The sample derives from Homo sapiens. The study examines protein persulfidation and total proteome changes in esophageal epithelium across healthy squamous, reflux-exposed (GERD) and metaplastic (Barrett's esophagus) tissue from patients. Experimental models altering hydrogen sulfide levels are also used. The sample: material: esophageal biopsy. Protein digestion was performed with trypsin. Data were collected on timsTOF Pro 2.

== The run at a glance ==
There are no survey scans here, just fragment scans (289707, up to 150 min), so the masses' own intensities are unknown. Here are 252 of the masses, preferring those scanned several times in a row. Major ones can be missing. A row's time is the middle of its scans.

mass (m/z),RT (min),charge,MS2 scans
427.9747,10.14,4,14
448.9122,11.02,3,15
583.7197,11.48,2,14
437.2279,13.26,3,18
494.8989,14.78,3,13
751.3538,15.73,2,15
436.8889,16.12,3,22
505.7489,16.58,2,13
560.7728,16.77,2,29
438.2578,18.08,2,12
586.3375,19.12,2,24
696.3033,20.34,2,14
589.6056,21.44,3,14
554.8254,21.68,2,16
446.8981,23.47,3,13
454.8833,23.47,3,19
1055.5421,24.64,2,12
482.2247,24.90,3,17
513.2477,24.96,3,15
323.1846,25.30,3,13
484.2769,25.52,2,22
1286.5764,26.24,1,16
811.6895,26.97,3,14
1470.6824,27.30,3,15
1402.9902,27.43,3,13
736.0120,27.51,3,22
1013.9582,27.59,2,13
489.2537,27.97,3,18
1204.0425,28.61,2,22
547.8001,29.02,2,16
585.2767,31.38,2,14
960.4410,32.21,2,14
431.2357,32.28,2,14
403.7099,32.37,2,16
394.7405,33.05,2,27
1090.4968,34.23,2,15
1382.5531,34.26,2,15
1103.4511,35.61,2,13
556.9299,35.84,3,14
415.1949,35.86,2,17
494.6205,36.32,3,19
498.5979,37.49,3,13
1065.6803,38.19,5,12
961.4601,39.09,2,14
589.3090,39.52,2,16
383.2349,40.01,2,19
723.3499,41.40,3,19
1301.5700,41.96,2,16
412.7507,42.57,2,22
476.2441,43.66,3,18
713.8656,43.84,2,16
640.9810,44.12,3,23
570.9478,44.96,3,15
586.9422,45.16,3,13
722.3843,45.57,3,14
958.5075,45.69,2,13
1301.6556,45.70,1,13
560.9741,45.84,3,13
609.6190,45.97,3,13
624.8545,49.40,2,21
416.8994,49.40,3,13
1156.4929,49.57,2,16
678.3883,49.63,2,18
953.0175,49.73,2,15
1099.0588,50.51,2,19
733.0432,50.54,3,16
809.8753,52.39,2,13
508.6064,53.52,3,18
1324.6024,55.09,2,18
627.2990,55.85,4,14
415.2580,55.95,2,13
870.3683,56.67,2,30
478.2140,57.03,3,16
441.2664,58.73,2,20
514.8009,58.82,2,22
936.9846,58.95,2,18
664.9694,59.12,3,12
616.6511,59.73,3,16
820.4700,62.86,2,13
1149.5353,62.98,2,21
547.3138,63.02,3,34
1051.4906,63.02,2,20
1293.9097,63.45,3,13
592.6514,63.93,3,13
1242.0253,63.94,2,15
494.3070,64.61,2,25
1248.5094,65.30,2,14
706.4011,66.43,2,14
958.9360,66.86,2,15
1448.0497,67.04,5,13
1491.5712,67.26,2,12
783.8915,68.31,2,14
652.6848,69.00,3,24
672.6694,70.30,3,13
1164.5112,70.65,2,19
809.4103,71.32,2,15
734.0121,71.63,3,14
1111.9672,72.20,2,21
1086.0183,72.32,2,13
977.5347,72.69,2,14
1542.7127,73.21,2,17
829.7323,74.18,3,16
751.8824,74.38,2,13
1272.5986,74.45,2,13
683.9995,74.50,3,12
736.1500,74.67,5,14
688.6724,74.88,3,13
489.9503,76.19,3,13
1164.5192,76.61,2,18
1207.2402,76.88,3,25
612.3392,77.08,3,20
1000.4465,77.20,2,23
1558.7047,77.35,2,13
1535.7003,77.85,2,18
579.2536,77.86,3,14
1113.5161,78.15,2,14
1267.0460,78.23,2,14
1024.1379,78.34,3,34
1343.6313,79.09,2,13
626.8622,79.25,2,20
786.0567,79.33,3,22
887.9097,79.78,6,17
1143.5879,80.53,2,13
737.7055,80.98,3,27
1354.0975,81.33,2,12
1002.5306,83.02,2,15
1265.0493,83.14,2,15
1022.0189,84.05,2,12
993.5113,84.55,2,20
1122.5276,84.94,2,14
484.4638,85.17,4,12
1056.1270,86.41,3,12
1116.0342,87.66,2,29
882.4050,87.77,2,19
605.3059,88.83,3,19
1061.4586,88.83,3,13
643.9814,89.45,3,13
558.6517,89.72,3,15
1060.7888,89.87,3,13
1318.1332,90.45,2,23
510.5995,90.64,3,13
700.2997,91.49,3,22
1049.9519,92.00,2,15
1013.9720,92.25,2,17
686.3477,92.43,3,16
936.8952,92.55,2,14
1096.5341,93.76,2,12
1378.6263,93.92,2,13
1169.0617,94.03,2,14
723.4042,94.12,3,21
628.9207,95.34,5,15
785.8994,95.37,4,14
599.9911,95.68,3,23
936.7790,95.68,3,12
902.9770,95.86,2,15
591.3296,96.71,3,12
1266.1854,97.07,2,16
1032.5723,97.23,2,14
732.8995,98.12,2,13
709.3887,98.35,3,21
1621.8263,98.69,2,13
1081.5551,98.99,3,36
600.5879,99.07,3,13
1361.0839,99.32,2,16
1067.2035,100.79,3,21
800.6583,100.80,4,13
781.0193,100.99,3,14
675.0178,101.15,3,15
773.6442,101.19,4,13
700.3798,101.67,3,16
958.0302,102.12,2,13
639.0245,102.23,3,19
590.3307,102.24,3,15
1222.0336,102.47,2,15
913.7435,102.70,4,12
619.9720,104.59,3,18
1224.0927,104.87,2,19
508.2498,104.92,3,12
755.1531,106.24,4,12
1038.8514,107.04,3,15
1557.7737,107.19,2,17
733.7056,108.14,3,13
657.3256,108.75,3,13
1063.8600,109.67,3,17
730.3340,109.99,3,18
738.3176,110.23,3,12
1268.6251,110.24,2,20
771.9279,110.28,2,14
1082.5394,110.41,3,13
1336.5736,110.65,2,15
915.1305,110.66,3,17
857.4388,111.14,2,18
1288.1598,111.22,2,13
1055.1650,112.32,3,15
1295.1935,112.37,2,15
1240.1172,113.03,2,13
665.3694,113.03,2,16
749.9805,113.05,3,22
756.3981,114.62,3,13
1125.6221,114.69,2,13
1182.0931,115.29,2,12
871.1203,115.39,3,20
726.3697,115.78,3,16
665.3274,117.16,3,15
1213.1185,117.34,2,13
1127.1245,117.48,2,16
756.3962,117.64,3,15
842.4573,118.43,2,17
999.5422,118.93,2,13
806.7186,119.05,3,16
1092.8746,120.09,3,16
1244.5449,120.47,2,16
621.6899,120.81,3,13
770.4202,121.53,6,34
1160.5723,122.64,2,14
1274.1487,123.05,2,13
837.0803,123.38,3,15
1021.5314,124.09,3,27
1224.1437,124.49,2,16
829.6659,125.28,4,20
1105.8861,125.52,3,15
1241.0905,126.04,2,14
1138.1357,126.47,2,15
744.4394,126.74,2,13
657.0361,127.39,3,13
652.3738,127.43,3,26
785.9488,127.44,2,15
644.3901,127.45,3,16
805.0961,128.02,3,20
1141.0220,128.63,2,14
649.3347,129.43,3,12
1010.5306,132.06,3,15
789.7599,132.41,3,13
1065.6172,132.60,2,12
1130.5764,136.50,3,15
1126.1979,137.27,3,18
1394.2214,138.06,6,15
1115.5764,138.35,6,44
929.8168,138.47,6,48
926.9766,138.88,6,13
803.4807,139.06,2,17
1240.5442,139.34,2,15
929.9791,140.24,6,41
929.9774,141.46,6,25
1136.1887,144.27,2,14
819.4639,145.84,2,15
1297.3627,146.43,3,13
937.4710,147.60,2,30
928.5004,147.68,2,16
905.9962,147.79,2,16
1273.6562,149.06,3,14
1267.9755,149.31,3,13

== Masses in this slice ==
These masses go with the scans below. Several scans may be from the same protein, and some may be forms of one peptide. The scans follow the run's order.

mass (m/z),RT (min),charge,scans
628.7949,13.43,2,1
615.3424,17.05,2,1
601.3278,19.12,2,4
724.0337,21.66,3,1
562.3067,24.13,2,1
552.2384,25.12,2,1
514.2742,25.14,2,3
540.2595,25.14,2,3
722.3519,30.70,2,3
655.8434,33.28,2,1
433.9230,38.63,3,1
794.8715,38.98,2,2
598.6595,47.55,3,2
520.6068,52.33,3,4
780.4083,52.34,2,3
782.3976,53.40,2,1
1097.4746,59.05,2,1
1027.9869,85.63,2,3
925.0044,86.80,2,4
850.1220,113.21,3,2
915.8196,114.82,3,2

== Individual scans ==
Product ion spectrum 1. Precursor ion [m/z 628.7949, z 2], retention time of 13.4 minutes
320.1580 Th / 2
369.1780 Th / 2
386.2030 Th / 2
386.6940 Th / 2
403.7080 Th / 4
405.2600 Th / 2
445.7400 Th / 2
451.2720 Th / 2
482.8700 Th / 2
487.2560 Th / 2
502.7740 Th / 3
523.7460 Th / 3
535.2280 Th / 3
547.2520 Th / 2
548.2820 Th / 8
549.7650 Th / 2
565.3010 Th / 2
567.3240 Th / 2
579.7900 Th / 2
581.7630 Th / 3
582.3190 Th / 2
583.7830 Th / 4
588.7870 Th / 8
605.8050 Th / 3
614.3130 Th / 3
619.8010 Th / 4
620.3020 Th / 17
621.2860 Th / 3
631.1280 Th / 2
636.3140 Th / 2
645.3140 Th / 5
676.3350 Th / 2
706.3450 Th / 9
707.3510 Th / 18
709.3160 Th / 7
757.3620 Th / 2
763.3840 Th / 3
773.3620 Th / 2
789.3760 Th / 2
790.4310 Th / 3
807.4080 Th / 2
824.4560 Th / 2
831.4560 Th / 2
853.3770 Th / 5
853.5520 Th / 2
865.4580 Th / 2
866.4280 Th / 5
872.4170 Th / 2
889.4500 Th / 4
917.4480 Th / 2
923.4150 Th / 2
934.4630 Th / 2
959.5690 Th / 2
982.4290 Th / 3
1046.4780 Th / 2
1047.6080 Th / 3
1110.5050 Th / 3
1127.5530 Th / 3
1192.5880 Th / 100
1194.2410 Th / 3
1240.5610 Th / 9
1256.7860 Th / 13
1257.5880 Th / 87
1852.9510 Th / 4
Peptide call: RYLDSAM(+15.99)QEK [0.90]
Peaks accounted for: y6 at 709.3160 | b4 at 548.2820 | b6 at 706.3450 | b7 at 853.3770 | b9 at 1110.5050 | y3-H2O at 386.2030 | y6-CH4SO at 645.3140 | b8-CH4SO at 917.4480 | a3 at 405.2600 | p-H2O(2+) at 619.8010

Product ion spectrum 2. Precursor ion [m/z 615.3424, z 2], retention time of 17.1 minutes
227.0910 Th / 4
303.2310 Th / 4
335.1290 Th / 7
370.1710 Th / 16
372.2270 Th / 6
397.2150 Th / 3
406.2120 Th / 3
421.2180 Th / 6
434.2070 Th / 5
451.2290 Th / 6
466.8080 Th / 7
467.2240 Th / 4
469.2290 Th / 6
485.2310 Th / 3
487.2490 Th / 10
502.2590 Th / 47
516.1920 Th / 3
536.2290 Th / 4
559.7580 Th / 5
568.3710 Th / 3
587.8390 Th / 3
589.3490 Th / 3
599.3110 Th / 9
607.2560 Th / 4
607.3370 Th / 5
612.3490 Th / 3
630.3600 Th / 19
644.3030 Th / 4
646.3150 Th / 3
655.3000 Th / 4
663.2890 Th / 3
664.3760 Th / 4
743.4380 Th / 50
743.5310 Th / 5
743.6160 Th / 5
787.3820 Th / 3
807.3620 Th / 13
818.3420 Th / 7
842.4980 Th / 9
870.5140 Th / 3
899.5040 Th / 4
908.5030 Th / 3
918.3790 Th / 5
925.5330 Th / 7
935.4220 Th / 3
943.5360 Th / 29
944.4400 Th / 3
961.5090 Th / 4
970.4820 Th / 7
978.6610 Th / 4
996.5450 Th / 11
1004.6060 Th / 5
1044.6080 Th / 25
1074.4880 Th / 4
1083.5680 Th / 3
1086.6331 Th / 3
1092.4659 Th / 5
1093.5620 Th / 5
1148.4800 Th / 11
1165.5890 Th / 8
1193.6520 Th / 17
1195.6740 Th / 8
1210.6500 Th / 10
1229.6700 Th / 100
Peptide call: GGATTVLKPGNSK [0.99]
Peaks accounted for: y5 at 502.2590 | y6 at 630.3600 | y7 at 743.4380 | y7(2+) at 372.2270 | y8 at 842.4980 | y10 at 1044.6080 | b6 at 487.2490 | b11 at 996.5450 | b12 at 1083.5680 | y5-NH3 at 485.2310 | y6-H2O at 612.3490 | y9-H2O at 925.5330 | b5-H2O at 370.1710 | internal KPGN at 397.2150

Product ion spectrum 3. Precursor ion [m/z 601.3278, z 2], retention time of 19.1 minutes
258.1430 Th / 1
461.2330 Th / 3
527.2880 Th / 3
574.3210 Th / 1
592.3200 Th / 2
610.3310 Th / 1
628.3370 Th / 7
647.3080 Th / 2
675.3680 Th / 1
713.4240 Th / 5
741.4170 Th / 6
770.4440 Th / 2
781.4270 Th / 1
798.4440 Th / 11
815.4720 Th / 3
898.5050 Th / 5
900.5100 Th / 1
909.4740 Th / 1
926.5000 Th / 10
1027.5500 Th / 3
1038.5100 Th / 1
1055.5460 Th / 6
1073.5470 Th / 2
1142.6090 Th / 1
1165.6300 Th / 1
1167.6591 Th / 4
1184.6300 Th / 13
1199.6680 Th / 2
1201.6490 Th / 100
Peptide call: RQLETLGQEK [0.99]
Peaks accounted for: y4 at 461.2330 | y5 at 574.3210 | y6 at 675.3680 | b4 at 527.2880 | b5 at 628.3370 | b6 at 741.4170 | b7 at 798.4440 | b8 at 926.5000 | b9 at 1055.5460 | y2-H2O at 258.1430 | y9-H2O at 1027.5500 | b5-H2O at 610.3310 | b7-NH3 at 781.4270 | b8-NH3 at 909.4740 | b9-NH3 at 1038.5100 | a6 at 713.4240 | a7 at 770.4440 | a8 at 898.5050 | p-H2O(2+) at 592.3200 | p at 1201.6490

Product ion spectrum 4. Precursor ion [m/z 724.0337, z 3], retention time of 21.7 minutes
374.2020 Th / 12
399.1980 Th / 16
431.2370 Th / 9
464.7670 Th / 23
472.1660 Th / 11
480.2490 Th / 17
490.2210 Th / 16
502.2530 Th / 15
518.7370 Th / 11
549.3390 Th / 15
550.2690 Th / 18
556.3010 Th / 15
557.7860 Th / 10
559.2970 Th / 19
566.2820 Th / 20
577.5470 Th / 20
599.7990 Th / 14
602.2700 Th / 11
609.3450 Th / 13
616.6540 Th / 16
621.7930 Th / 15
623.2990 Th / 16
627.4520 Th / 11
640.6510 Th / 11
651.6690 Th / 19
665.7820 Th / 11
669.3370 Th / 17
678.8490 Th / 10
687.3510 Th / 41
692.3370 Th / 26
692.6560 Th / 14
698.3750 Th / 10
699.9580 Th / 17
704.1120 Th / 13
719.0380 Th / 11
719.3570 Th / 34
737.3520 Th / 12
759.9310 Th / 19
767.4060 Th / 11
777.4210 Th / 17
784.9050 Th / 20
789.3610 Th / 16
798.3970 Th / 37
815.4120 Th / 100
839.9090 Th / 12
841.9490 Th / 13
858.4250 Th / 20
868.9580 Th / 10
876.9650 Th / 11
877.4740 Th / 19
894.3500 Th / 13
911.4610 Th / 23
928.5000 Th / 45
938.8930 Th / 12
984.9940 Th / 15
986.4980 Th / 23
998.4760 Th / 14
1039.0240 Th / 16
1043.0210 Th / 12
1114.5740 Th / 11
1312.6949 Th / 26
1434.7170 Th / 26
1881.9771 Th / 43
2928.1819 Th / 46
Peptide call: SNSEALKQQQQLQQQQQR [0.99]
Peaks accounted for: y3 at 431.2370 | y4 at 559.2970 | y5 at 687.3510 | y6 at 815.4120 | y7 at 928.5000 | y10 at 1312.6949 | y12(2+) at 784.9050 | y14(2+) at 876.9650 | y15 at 1881.9771 | b6 at 602.2700 | b8 at 858.4250 | b9 at 986.4980 | b10(2+) at 557.7860 | b17(2+) at 998.4760 | y6-NH3 at 798.3970 | y7-NH3 at 911.4610 | b5-NH3 at 472.1660 | b12-H2O(2+) at 669.3370 | y14(2+) iso1 at 877.4740

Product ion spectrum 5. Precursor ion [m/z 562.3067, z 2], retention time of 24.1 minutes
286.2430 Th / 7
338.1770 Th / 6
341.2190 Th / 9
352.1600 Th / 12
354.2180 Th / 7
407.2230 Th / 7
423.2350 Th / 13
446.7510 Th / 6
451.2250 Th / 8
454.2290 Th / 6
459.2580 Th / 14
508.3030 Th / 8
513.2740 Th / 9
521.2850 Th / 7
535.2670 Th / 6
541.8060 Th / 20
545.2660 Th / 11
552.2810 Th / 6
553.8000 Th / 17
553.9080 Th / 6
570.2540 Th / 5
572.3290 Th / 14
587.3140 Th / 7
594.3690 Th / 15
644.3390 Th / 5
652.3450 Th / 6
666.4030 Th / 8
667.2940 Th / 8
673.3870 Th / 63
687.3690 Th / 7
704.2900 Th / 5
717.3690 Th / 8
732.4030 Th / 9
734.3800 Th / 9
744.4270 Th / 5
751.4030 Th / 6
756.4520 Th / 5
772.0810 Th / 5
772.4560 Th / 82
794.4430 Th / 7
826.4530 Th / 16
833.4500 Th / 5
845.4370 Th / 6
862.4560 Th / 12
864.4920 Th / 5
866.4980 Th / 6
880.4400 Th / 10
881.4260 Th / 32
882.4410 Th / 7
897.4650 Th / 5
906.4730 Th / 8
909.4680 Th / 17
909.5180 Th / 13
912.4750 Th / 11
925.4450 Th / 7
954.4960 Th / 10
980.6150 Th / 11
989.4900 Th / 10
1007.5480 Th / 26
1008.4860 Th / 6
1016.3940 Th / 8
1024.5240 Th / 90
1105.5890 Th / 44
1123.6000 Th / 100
Peptide call: TLDEAPRPPK [0.90]
Peaks accounted for: y3 at 341.2190 | y5 at 594.3690 | y7 at 794.4430 | y8 at 909.4680 | b8 at 880.4400 | p-NH3(2+) at 553.8000 | p at 1123.6000

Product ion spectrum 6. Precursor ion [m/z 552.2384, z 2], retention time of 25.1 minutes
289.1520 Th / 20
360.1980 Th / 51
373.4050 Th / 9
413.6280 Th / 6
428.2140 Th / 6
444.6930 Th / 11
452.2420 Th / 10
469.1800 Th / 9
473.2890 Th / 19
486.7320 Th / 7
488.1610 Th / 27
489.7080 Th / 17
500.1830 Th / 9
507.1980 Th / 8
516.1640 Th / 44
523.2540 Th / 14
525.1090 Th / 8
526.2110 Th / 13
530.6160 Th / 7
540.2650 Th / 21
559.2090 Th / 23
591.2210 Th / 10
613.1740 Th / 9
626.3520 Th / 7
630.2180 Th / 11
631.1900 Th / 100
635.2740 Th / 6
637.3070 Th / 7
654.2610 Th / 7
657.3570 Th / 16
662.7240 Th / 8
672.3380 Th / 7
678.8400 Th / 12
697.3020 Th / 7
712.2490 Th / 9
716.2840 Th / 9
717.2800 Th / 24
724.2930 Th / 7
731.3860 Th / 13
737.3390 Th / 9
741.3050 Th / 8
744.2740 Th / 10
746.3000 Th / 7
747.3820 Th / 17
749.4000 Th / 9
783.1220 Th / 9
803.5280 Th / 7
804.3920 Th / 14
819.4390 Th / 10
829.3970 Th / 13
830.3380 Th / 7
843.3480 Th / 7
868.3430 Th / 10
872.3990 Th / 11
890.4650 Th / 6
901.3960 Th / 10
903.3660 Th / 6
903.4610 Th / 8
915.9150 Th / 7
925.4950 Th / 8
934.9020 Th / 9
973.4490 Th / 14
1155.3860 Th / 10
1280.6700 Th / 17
Peptide call: AQYEDIANR + an aluminium ion in place of three protons (+23.958 Da) (site open) [0.85]
Peaks accounted for: y3 at 360.1980 | y6 at 741.3050 | b4 at 516.1640 | b5 at 631.1900 | b6 at 744.2740 | b5-H2O at 613.1740 | a6 at 716.2840

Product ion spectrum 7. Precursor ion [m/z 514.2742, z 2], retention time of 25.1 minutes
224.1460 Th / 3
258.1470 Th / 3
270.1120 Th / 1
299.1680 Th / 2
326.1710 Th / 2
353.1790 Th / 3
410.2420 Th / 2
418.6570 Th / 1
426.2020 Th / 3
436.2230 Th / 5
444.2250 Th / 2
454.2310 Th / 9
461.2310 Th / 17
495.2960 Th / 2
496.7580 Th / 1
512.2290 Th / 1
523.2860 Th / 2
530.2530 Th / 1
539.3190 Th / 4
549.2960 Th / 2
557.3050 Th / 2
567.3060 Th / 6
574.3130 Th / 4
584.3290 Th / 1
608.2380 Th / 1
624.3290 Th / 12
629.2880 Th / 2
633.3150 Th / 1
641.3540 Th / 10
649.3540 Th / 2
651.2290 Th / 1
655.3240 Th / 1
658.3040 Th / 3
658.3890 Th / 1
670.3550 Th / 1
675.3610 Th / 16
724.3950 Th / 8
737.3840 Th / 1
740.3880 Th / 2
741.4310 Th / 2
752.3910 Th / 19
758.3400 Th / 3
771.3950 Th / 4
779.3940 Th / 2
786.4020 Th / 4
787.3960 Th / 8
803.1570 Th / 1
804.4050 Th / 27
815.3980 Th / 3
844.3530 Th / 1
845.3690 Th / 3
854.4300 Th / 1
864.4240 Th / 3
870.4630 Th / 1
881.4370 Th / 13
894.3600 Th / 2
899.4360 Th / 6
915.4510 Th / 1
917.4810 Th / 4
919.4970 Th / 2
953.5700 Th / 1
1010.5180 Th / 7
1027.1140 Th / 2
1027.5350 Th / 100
Peptide call: none found

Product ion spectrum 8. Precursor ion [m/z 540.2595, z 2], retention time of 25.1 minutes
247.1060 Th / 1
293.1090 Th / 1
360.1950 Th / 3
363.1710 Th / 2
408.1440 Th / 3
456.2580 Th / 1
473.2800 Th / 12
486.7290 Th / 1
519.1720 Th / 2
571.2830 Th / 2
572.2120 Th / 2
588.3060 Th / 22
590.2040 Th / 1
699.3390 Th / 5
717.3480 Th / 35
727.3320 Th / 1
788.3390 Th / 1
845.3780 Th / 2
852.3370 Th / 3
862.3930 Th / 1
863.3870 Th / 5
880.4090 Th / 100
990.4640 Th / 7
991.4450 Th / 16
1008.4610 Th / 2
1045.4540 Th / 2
Peptide call: AQYEDIANR [0.99]
Peaks accounted for: y3 at 360.1950 | y4 at 473.2800 | y5 at 588.3060 | y6 at 717.3480 | y7 at 880.4090 | y8 at 1008.4610 | y4-NH3 at 456.2580 | y5-NH3 at 571.2830 | y6-H2O at 699.3390 | y7-H2O at 862.3930 | y7-NH3 at 863.3870 | y8-H2O at 990.4640 | y8-NH3 at 991.4450 | b5-NH3 at 590.2040 | internal YE at 293.1090

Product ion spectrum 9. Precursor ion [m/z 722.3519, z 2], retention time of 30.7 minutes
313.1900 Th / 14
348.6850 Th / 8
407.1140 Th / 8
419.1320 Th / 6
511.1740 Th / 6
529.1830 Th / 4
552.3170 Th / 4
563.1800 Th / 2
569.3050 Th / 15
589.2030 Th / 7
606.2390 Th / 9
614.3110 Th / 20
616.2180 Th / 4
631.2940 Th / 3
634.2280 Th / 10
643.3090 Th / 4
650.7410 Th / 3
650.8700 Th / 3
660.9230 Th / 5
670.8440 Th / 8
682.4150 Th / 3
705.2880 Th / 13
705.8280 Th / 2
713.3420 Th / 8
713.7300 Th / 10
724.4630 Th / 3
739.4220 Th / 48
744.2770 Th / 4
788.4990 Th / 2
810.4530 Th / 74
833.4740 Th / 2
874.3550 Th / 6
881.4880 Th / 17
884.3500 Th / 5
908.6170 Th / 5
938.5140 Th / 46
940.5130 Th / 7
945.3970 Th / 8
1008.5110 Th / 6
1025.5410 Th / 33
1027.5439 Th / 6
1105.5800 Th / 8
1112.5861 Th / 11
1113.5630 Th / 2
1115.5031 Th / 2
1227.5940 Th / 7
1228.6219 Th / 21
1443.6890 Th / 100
Peptide call: SEDSSGAAGLSGLHR [0.90]
Peaks accounted for: y5 at 569.3050 | y7 at 739.4220 | y8 at 810.4530 | y9 at 881.4880 | y10 at 938.5140 | y11 at 1025.5410 | y12 at 1112.5861 | y13 at 1227.5940 | y13(2+) at 614.3110 | b4 at 419.1320 | b6 at 563.1800 | b7 at 634.2280 | y11-NH3 at 1008.5110 | b7-H2O at 616.2180 | b9-H2O at 744.2770 | p-H2O(2+) at 713.3420

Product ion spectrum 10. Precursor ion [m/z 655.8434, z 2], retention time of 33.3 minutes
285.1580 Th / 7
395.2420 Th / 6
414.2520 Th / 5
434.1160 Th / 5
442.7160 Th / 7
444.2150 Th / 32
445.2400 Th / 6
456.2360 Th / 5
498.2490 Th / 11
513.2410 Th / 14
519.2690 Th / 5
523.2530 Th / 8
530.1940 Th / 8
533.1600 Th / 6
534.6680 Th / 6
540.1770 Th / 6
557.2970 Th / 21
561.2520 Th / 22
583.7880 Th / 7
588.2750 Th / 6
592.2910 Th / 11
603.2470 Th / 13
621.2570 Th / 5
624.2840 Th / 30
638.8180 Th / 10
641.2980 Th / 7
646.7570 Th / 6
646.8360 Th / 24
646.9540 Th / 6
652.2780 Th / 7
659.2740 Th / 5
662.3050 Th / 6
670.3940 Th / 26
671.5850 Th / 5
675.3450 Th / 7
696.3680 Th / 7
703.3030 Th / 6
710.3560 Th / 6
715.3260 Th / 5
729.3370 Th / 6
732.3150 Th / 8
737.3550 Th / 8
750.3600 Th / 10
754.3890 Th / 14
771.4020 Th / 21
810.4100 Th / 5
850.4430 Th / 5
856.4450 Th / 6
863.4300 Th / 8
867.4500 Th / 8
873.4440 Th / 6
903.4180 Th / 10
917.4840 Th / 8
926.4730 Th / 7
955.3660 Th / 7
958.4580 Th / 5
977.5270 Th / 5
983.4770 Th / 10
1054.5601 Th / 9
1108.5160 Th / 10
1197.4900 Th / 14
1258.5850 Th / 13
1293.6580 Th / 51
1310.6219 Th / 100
Peptide call: QQQQQLLPGDR [0.99]
Peaks accounted for: y4 at 444.2150 | y5 at 557.2970 | y6 at 670.3940 | y9 at 1054.5601 | b4 at 513.2410 | b5 at 641.2980 | b6 at 754.3890 | y9-NH3(2+) at 519.2690 | b5-NH3 at 624.2840 | b6-NH3 at 737.3550 | b7-NH3 at 850.4430 | p-H2O(2+) at 646.8360

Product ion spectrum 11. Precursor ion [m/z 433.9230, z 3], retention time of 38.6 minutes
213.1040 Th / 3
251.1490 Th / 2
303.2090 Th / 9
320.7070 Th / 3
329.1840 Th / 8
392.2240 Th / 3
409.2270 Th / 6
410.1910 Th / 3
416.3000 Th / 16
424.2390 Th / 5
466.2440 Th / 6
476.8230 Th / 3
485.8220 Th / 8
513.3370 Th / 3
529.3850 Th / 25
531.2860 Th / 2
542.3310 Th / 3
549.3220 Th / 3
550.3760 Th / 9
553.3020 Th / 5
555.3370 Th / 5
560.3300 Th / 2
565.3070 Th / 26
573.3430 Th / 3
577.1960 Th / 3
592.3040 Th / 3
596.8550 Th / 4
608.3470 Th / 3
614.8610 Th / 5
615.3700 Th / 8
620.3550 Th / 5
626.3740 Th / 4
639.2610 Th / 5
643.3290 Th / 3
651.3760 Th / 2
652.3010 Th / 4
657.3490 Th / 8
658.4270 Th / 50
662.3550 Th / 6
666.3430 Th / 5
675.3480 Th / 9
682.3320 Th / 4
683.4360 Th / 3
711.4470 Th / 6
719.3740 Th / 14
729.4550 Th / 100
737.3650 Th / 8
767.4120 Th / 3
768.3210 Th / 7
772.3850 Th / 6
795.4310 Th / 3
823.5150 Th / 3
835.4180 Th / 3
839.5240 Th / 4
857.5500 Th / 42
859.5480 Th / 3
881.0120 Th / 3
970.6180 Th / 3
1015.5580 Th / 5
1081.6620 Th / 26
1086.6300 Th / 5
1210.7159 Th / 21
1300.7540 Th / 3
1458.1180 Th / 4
Peptide call: AEELKAELLKR [0.99]
Peaks accounted for: y2 at 303.2090 | y3 at 416.3000 | y4 at 529.3850 | y5 at 658.4270 | y6 at 729.4550 | y7 at 857.5500 | y8 at 970.6180 | y8(2+) at 485.8220 | y10(2+) at 614.8610 | y5-H2O(2+) at 320.7070 | y6-H2O at 711.4470 | y8-H2O(2+) at 476.8230 | y9-H2O at 1081.6620 | y10-H2O at 1210.7159 | b5-H2O at 553.3020

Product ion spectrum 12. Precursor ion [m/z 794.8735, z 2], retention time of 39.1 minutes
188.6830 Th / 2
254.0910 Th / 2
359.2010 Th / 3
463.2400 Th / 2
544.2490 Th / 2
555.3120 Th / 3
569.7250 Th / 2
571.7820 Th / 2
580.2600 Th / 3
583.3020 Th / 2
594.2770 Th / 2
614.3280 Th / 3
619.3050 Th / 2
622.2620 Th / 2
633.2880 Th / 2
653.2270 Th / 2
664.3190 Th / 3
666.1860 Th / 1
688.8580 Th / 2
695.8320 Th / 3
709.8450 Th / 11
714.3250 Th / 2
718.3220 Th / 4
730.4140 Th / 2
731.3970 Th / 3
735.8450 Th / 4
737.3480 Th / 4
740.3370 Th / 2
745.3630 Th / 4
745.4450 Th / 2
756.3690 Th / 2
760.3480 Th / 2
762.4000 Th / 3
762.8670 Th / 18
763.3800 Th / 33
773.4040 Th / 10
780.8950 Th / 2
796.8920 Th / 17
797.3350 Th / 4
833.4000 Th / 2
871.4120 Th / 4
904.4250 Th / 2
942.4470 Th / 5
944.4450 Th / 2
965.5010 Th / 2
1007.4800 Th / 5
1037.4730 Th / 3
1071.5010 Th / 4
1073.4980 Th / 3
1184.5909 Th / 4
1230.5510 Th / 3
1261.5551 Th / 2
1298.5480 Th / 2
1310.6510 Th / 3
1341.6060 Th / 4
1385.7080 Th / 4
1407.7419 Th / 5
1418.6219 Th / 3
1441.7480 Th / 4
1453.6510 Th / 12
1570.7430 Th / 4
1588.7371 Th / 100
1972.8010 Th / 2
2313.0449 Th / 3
Peptide call: AVSM(+15.99)LEADHM(+15.99)LPSR [0.90]
Peaks accounted for: y3 at 359.2010 | y6 at 756.3690 | y7 at 871.4120 | y8 at 942.4470 | y9 at 1071.5010 | y10 at 1184.5909 | y12 at 1418.6219 | b11 at 1230.5510

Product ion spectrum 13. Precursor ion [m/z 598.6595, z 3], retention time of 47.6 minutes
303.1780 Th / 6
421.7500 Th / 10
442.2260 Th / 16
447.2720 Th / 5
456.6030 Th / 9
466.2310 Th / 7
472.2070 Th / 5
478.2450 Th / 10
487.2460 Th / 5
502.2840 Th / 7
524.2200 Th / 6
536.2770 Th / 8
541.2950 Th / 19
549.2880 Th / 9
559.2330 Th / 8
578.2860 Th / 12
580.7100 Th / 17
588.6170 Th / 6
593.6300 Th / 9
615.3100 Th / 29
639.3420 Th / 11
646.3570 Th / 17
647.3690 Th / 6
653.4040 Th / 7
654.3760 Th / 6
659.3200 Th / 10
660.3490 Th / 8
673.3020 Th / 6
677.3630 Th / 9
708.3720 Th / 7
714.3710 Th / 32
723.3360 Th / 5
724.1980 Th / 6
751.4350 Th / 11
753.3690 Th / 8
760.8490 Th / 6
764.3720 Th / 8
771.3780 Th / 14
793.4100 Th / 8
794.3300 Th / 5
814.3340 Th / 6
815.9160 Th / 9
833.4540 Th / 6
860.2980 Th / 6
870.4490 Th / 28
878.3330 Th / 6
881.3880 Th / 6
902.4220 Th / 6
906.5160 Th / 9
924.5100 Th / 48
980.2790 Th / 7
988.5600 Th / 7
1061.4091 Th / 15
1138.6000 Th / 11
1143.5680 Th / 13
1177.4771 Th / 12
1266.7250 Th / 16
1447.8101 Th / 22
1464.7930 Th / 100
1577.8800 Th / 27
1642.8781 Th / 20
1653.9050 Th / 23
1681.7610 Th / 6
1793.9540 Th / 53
Peptide call: SEIPTKDVPIVHTETK [0.99]
Peaks accounted for: y4 at 478.2450 | y5 at 615.3100 | y6 at 714.3710 | y8 at 924.5100 | y10 at 1138.6000 | y13 at 1464.7930 | y14 at 1577.8800 | b7 at 771.3780 | b8 at 870.4490 | b7-H2O at 753.3690 | b15-NH3(2+) at 815.9160 | p at 1793.9540 | internal PTKD at 442.2260 | internal PTKDV at 541.2950

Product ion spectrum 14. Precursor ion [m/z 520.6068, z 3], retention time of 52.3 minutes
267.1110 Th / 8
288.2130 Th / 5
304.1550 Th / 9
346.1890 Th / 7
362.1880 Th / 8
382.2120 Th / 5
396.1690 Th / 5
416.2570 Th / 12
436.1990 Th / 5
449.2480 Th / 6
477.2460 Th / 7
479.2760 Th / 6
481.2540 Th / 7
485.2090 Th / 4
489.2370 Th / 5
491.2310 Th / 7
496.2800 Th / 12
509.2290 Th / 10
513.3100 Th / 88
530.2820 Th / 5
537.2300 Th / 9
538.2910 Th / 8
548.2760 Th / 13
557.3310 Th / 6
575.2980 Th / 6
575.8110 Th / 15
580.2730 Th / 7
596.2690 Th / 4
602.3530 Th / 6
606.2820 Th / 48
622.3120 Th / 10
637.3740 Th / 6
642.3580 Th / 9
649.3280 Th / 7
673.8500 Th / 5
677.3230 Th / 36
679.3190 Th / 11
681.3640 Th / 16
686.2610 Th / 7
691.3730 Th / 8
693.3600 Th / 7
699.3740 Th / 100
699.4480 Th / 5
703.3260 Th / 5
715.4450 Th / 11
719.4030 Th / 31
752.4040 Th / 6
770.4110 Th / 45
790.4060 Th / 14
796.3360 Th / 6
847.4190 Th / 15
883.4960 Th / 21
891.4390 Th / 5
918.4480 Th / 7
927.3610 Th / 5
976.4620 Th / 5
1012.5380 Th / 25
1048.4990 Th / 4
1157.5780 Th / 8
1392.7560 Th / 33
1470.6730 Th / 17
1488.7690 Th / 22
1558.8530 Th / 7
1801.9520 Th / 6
Peptide call: APLEHELAGEPQLR [0.99]
Peaks accounted for: y3 at 416.2570 | y4 at 513.3100 | y5 at 642.3580 | y6 at 699.3740 | y7 at 770.4110 | y8 at 883.4960 | y9 at 1012.5380 | y10(2+) at 575.2980 | y13 at 1488.7690 | b5 at 548.2760 | b6 at 677.3230 | b7 at 790.4060 | b9 at 918.4480 | b13(2+) at 693.3600 | y4-NH3 at 496.2800 | y6-H2O at 681.3640 | y7-H2O at 752.4040 | a6 at 649.3280 | internal PLEH at 477.2460 | internal LEHE at 509.2290 | internal PLEHE at 606.2820

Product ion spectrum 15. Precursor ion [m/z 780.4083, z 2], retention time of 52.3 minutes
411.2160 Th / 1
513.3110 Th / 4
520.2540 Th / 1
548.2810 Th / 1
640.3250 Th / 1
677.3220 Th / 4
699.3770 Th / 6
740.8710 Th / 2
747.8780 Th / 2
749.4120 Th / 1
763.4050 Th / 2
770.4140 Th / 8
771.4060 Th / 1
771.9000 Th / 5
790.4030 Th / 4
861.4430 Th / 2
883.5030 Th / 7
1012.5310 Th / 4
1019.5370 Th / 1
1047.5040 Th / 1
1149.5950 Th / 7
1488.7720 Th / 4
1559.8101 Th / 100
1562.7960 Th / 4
The same neutral mass as scan 14, in a different charge state and at about the same time. Shared peaks include that scan's b6, b7, y4, y6, y7, y8, y9 and y13.
Peptide call: APLEHELAGEPQLR [0.99]
Peaks accounted for: y4 at 513.3110 | y6 at 699.3770 | y7 at 770.4140 | y8 at 883.5030 | y9 at 1012.5310 | y10 at 1149.5950 | y13 at 1488.7720 | b4 at 411.2160 | b5 at 548.2810 | b6 at 677.3220 | b7 at 790.4030 | b8 at 861.4430 | b10 at 1047.5040 | p-H2O(2+) at 771.4060 | p-NH3(2+) at 771.9000 | p at 1559.8101

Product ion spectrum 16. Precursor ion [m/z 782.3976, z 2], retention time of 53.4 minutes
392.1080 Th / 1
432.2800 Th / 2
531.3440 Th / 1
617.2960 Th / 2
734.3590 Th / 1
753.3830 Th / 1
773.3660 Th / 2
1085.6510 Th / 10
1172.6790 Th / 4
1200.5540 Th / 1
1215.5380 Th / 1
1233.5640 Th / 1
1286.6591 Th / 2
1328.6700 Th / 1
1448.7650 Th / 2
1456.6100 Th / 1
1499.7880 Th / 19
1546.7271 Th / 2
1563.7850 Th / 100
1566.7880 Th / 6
Peptide call: DM(+15.99)ESPTKLDVTLAK [0.90]
Peaks accounted for: y4 at 432.2800 | y5 at 531.3440 | y10 at 1085.6510 | y11 at 1172.6790 | y13 at 1448.7650 | b3 at 392.1080 | b11 at 1233.5640 | b11(2+) at 617.2960 | b11-H2O at 1215.5380 | p at 1563.7850

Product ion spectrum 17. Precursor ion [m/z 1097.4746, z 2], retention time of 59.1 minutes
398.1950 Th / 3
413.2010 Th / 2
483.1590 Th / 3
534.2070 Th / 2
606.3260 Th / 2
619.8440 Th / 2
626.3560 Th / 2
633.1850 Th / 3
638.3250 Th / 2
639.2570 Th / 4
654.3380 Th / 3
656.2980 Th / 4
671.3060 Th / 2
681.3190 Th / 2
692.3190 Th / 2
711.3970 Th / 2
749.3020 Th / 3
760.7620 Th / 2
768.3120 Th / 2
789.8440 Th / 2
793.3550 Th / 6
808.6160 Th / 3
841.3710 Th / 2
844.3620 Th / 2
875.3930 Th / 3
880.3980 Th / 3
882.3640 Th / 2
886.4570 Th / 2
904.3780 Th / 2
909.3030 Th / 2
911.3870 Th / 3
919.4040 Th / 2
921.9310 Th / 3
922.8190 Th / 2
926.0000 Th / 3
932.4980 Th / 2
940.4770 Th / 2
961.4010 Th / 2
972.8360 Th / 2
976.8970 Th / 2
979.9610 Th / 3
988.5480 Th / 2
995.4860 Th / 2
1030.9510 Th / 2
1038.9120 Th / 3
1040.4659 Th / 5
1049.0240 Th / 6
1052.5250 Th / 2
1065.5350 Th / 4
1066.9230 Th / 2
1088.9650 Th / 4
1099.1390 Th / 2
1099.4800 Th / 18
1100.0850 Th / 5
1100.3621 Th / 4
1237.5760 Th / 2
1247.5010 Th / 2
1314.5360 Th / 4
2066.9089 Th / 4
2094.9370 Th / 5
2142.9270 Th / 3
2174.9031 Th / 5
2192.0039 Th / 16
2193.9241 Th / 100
Peptide call: STFTDSQLGNADM(+15.99)EM(+31.99)TLER [0.35]
Peaks accounted for: y5 at 681.3190 | y11 at 1314.5360 | b6 at 639.2570 | b8 at 880.3980 | y6-NH3 at 793.3550 | b7-H2O at 749.3020 | b9-H2O at 919.4040 | p-NH3(2+) at 1088.9650 | p at 2193.9241

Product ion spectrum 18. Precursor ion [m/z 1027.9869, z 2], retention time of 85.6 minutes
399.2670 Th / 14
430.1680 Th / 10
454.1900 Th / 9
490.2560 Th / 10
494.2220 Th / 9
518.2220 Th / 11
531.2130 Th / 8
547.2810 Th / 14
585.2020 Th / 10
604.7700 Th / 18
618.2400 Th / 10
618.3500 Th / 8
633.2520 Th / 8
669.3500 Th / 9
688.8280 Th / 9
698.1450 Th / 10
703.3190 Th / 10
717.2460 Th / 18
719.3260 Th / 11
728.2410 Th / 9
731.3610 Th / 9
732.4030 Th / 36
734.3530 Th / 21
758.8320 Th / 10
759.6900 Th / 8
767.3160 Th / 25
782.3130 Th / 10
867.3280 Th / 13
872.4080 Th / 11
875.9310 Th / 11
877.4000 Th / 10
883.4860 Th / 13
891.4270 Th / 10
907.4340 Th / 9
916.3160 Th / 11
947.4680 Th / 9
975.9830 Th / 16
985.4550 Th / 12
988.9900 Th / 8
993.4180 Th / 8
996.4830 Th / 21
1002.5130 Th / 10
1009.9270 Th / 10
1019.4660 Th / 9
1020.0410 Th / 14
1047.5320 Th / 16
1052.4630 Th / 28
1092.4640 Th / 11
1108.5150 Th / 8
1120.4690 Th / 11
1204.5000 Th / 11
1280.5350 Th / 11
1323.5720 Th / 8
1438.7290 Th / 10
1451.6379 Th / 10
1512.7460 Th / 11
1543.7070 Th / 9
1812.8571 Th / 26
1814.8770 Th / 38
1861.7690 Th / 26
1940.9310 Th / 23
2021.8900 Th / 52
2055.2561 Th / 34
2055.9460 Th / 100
Peptide call: NQPDYYEVVSQPIDLM(+15.99)K [0.90]
Peaks accounted for: y6 at 732.4030 | y8 at 947.4680 | y15 at 1812.8571 | y16 at 1940.9310 | b5 at 618.2400 | b9 at 1108.5150 | b11 at 1323.5720 | y8-CH4SO at 883.4860 | p-NH3(2+) at 1019.4660

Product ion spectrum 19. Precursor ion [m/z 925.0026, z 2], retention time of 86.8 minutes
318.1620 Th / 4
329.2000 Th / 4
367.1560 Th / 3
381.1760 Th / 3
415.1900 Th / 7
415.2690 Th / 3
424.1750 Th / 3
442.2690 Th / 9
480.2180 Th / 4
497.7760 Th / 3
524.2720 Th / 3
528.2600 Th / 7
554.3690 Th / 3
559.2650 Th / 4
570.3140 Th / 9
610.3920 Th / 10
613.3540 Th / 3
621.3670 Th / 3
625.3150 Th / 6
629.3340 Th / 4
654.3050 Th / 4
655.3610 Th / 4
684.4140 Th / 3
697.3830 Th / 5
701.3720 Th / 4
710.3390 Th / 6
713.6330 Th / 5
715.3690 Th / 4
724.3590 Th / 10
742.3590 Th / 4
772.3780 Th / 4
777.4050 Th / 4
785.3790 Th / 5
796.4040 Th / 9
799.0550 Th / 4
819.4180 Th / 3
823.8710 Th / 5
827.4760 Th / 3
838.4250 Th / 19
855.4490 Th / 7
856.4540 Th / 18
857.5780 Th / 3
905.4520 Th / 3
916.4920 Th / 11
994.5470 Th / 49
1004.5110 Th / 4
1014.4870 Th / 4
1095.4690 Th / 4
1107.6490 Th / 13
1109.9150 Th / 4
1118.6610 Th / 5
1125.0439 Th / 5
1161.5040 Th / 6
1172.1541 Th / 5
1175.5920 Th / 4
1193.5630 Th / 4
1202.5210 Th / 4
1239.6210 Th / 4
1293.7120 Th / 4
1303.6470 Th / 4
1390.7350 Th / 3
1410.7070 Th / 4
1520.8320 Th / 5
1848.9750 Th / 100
Peptide call: TLNIN(+0.98)GQIPTGEGPPLVK [0.55] / TLNINGQ(+0.98)IPTGEGPPLVK [0.25]
These differ only in where the modification sits.
Peaks accounted for (top candidate): y6 at 610.3920 | y10 at 994.5470 | y10(2+) at 497.7760 | y11 at 1107.6490 | y15 at 1520.8320 | b4 at 442.2690 | b7 at 742.3590 | b8 at 855.4490 | b12 at 1239.6210 | y14-NH3 at 1390.7350 | b7-H2O at 724.3590 | b8-NH3 at 838.4250 | p-NH3(2+) at 916.4920 | internal EGPP at 381.1760

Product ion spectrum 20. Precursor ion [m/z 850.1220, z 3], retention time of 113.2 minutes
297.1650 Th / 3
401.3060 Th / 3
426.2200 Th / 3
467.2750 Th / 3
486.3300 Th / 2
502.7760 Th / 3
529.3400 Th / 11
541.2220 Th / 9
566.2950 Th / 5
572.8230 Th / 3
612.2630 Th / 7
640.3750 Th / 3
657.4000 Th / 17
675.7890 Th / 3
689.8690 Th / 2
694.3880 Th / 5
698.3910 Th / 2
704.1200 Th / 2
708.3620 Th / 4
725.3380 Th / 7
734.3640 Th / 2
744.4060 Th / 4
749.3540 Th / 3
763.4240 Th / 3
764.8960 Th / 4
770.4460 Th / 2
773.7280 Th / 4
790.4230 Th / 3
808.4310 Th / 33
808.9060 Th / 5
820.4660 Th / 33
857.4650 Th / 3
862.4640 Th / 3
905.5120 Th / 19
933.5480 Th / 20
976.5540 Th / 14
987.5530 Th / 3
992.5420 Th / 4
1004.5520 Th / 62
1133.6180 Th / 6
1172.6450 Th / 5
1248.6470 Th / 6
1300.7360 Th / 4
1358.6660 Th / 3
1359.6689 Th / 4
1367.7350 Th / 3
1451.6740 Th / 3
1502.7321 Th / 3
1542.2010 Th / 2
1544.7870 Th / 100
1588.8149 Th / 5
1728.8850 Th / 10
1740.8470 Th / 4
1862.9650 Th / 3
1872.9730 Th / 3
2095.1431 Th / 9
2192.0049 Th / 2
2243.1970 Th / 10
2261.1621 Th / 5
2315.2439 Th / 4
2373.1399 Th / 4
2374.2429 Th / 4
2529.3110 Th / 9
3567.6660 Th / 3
Peptide call: FSAFIKNPVPAQDEALYQQLLR [0.99]
Peaks accounted for: y4 at 529.3400 | y5 at 657.4000 | y6 at 820.4660 | y7 at 933.5480 | y7(2+) at 467.2750 | y9 at 1133.6180 | y10 at 1248.6470 | y19 at 2243.1970 | b5 at 566.2950 | b6 at 694.3880 | b7 at 808.4310 | b9 at 1004.5520 | b9(2+) at 502.7760 | b11 at 1172.6450 | b13(2+) at 708.3620 | b14 at 1544.7870 | b16 at 1728.8850 | b20 at 2261.1621 | b21 at 2374.2429 | y5-NH3 at 640.3750 | y8-NH3 at 987.5530 | y11-NH3 at 1359.6689 | y15-NH3(2+) at 862.4640 | b7-H2O at 790.4230 | a9 at 976.5540 | internal PAQDE at 541.2220 | internal PAQDEA at 612.2630

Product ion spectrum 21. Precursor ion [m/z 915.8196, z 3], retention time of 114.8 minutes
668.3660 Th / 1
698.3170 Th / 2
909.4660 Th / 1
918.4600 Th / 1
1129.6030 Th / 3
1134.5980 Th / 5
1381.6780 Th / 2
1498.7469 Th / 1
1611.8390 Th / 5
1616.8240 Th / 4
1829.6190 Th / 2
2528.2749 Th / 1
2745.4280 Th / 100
Peptide call: RSPDVLKDFAPGSQLPILLYDSDAK [0.60]
Peaks accounted for: y10 at 1134.5980 | y15 at 1616.8240 | b6 at 668.3660 | b10 at 1129.6030 | b14 at 1498.7469 | b15 at 1611.8390 | b23 at 2528.2749 | y17-NH3(2+) at 909.4660 | p at 2745.4280

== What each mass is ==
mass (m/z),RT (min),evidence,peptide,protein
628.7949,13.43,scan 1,RYLDSAM(+15.99)QEK,CLIC3
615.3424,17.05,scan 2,GGATTVLKPGNSK,ELF1
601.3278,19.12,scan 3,RQLETLGQEK,KRT8 (or a close relative)
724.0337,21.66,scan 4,SNSEALKQQQQLQQQQQR,MINK1
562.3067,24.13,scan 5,TLDEAPRPPK,MINK1
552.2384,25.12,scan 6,AQYEDIANR with an aluminium ion in place of three protons (+23.958 Da); the site is not settled,KRT8 (or a close relative)
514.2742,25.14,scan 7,unknown,-
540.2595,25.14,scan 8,AQYEDIANR,KRT8 (or a close relative)
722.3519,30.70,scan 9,SEDSSGAAGLSGLHR,PBRM1
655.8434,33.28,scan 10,QQQQQLLPGDR,MINK1
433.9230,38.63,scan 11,AEELKAELLKR,STAMBP
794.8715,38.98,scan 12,AVSM(+15.99)LEADHM(+15.99)LPSR,PKP2
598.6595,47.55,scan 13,SEIPTKDVPIVHTETK,EPB41
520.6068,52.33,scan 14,APLEHELAGEPQLR,CLIC3
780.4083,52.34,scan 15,APLEHELAGEPQLR,CLIC3
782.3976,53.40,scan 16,DM(+15.99)ESPTKLDVTLAK,MAP4
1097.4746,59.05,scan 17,STFTDSQLGNADM(+15.99)EM(+31.99)TLER (only a guess),"PKP2, if the peptide is right"
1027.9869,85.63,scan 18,NQPDYYEVVSQPIDLM(+15.99)K,PBRM1
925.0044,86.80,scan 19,TLNIN(+0.98)GQIPTGEGPPLVK (uncertain),"EPB41, if the peptide is right"
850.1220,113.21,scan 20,FSAFIKNPVPAQDEALYQQLLR,CLIC3
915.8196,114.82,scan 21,RSPDVLKDFAPGSQLPILLYDSDAK (uncertain),"CLIC3, if the peptide is right"

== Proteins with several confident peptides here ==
- Scans 1, 14, 15 and 20: 3 peptides of Chloride intracellular channel protein 3 (CLIC3, O95833). These scans cover residues 112-133, 144-157 and 204-213 of its 236 residues. Scan 21 may belong here too.
- Scans 3, 6 and 8: 2 peptides of Keratin, type II cytoskeletal 8 (KRT8, P05787). These scans cover residues 149-158 and 265-273 of its 483 residues. 1 of the peptides could also come from a close relative.
- Scans 4, 5 and 10: 3 peptides of Misshapen-like kinase 1 (MINK1, Q8N4C8). These scans cover residues 364-381, 491-501 and 809-818 of its 1332 residues.
- Scans 9 and 18: 2 peptides of Protein polybromo-1 (PBRM1, Q86U86). These scans cover residues 80-96 and 931-945 of its 1689 residues.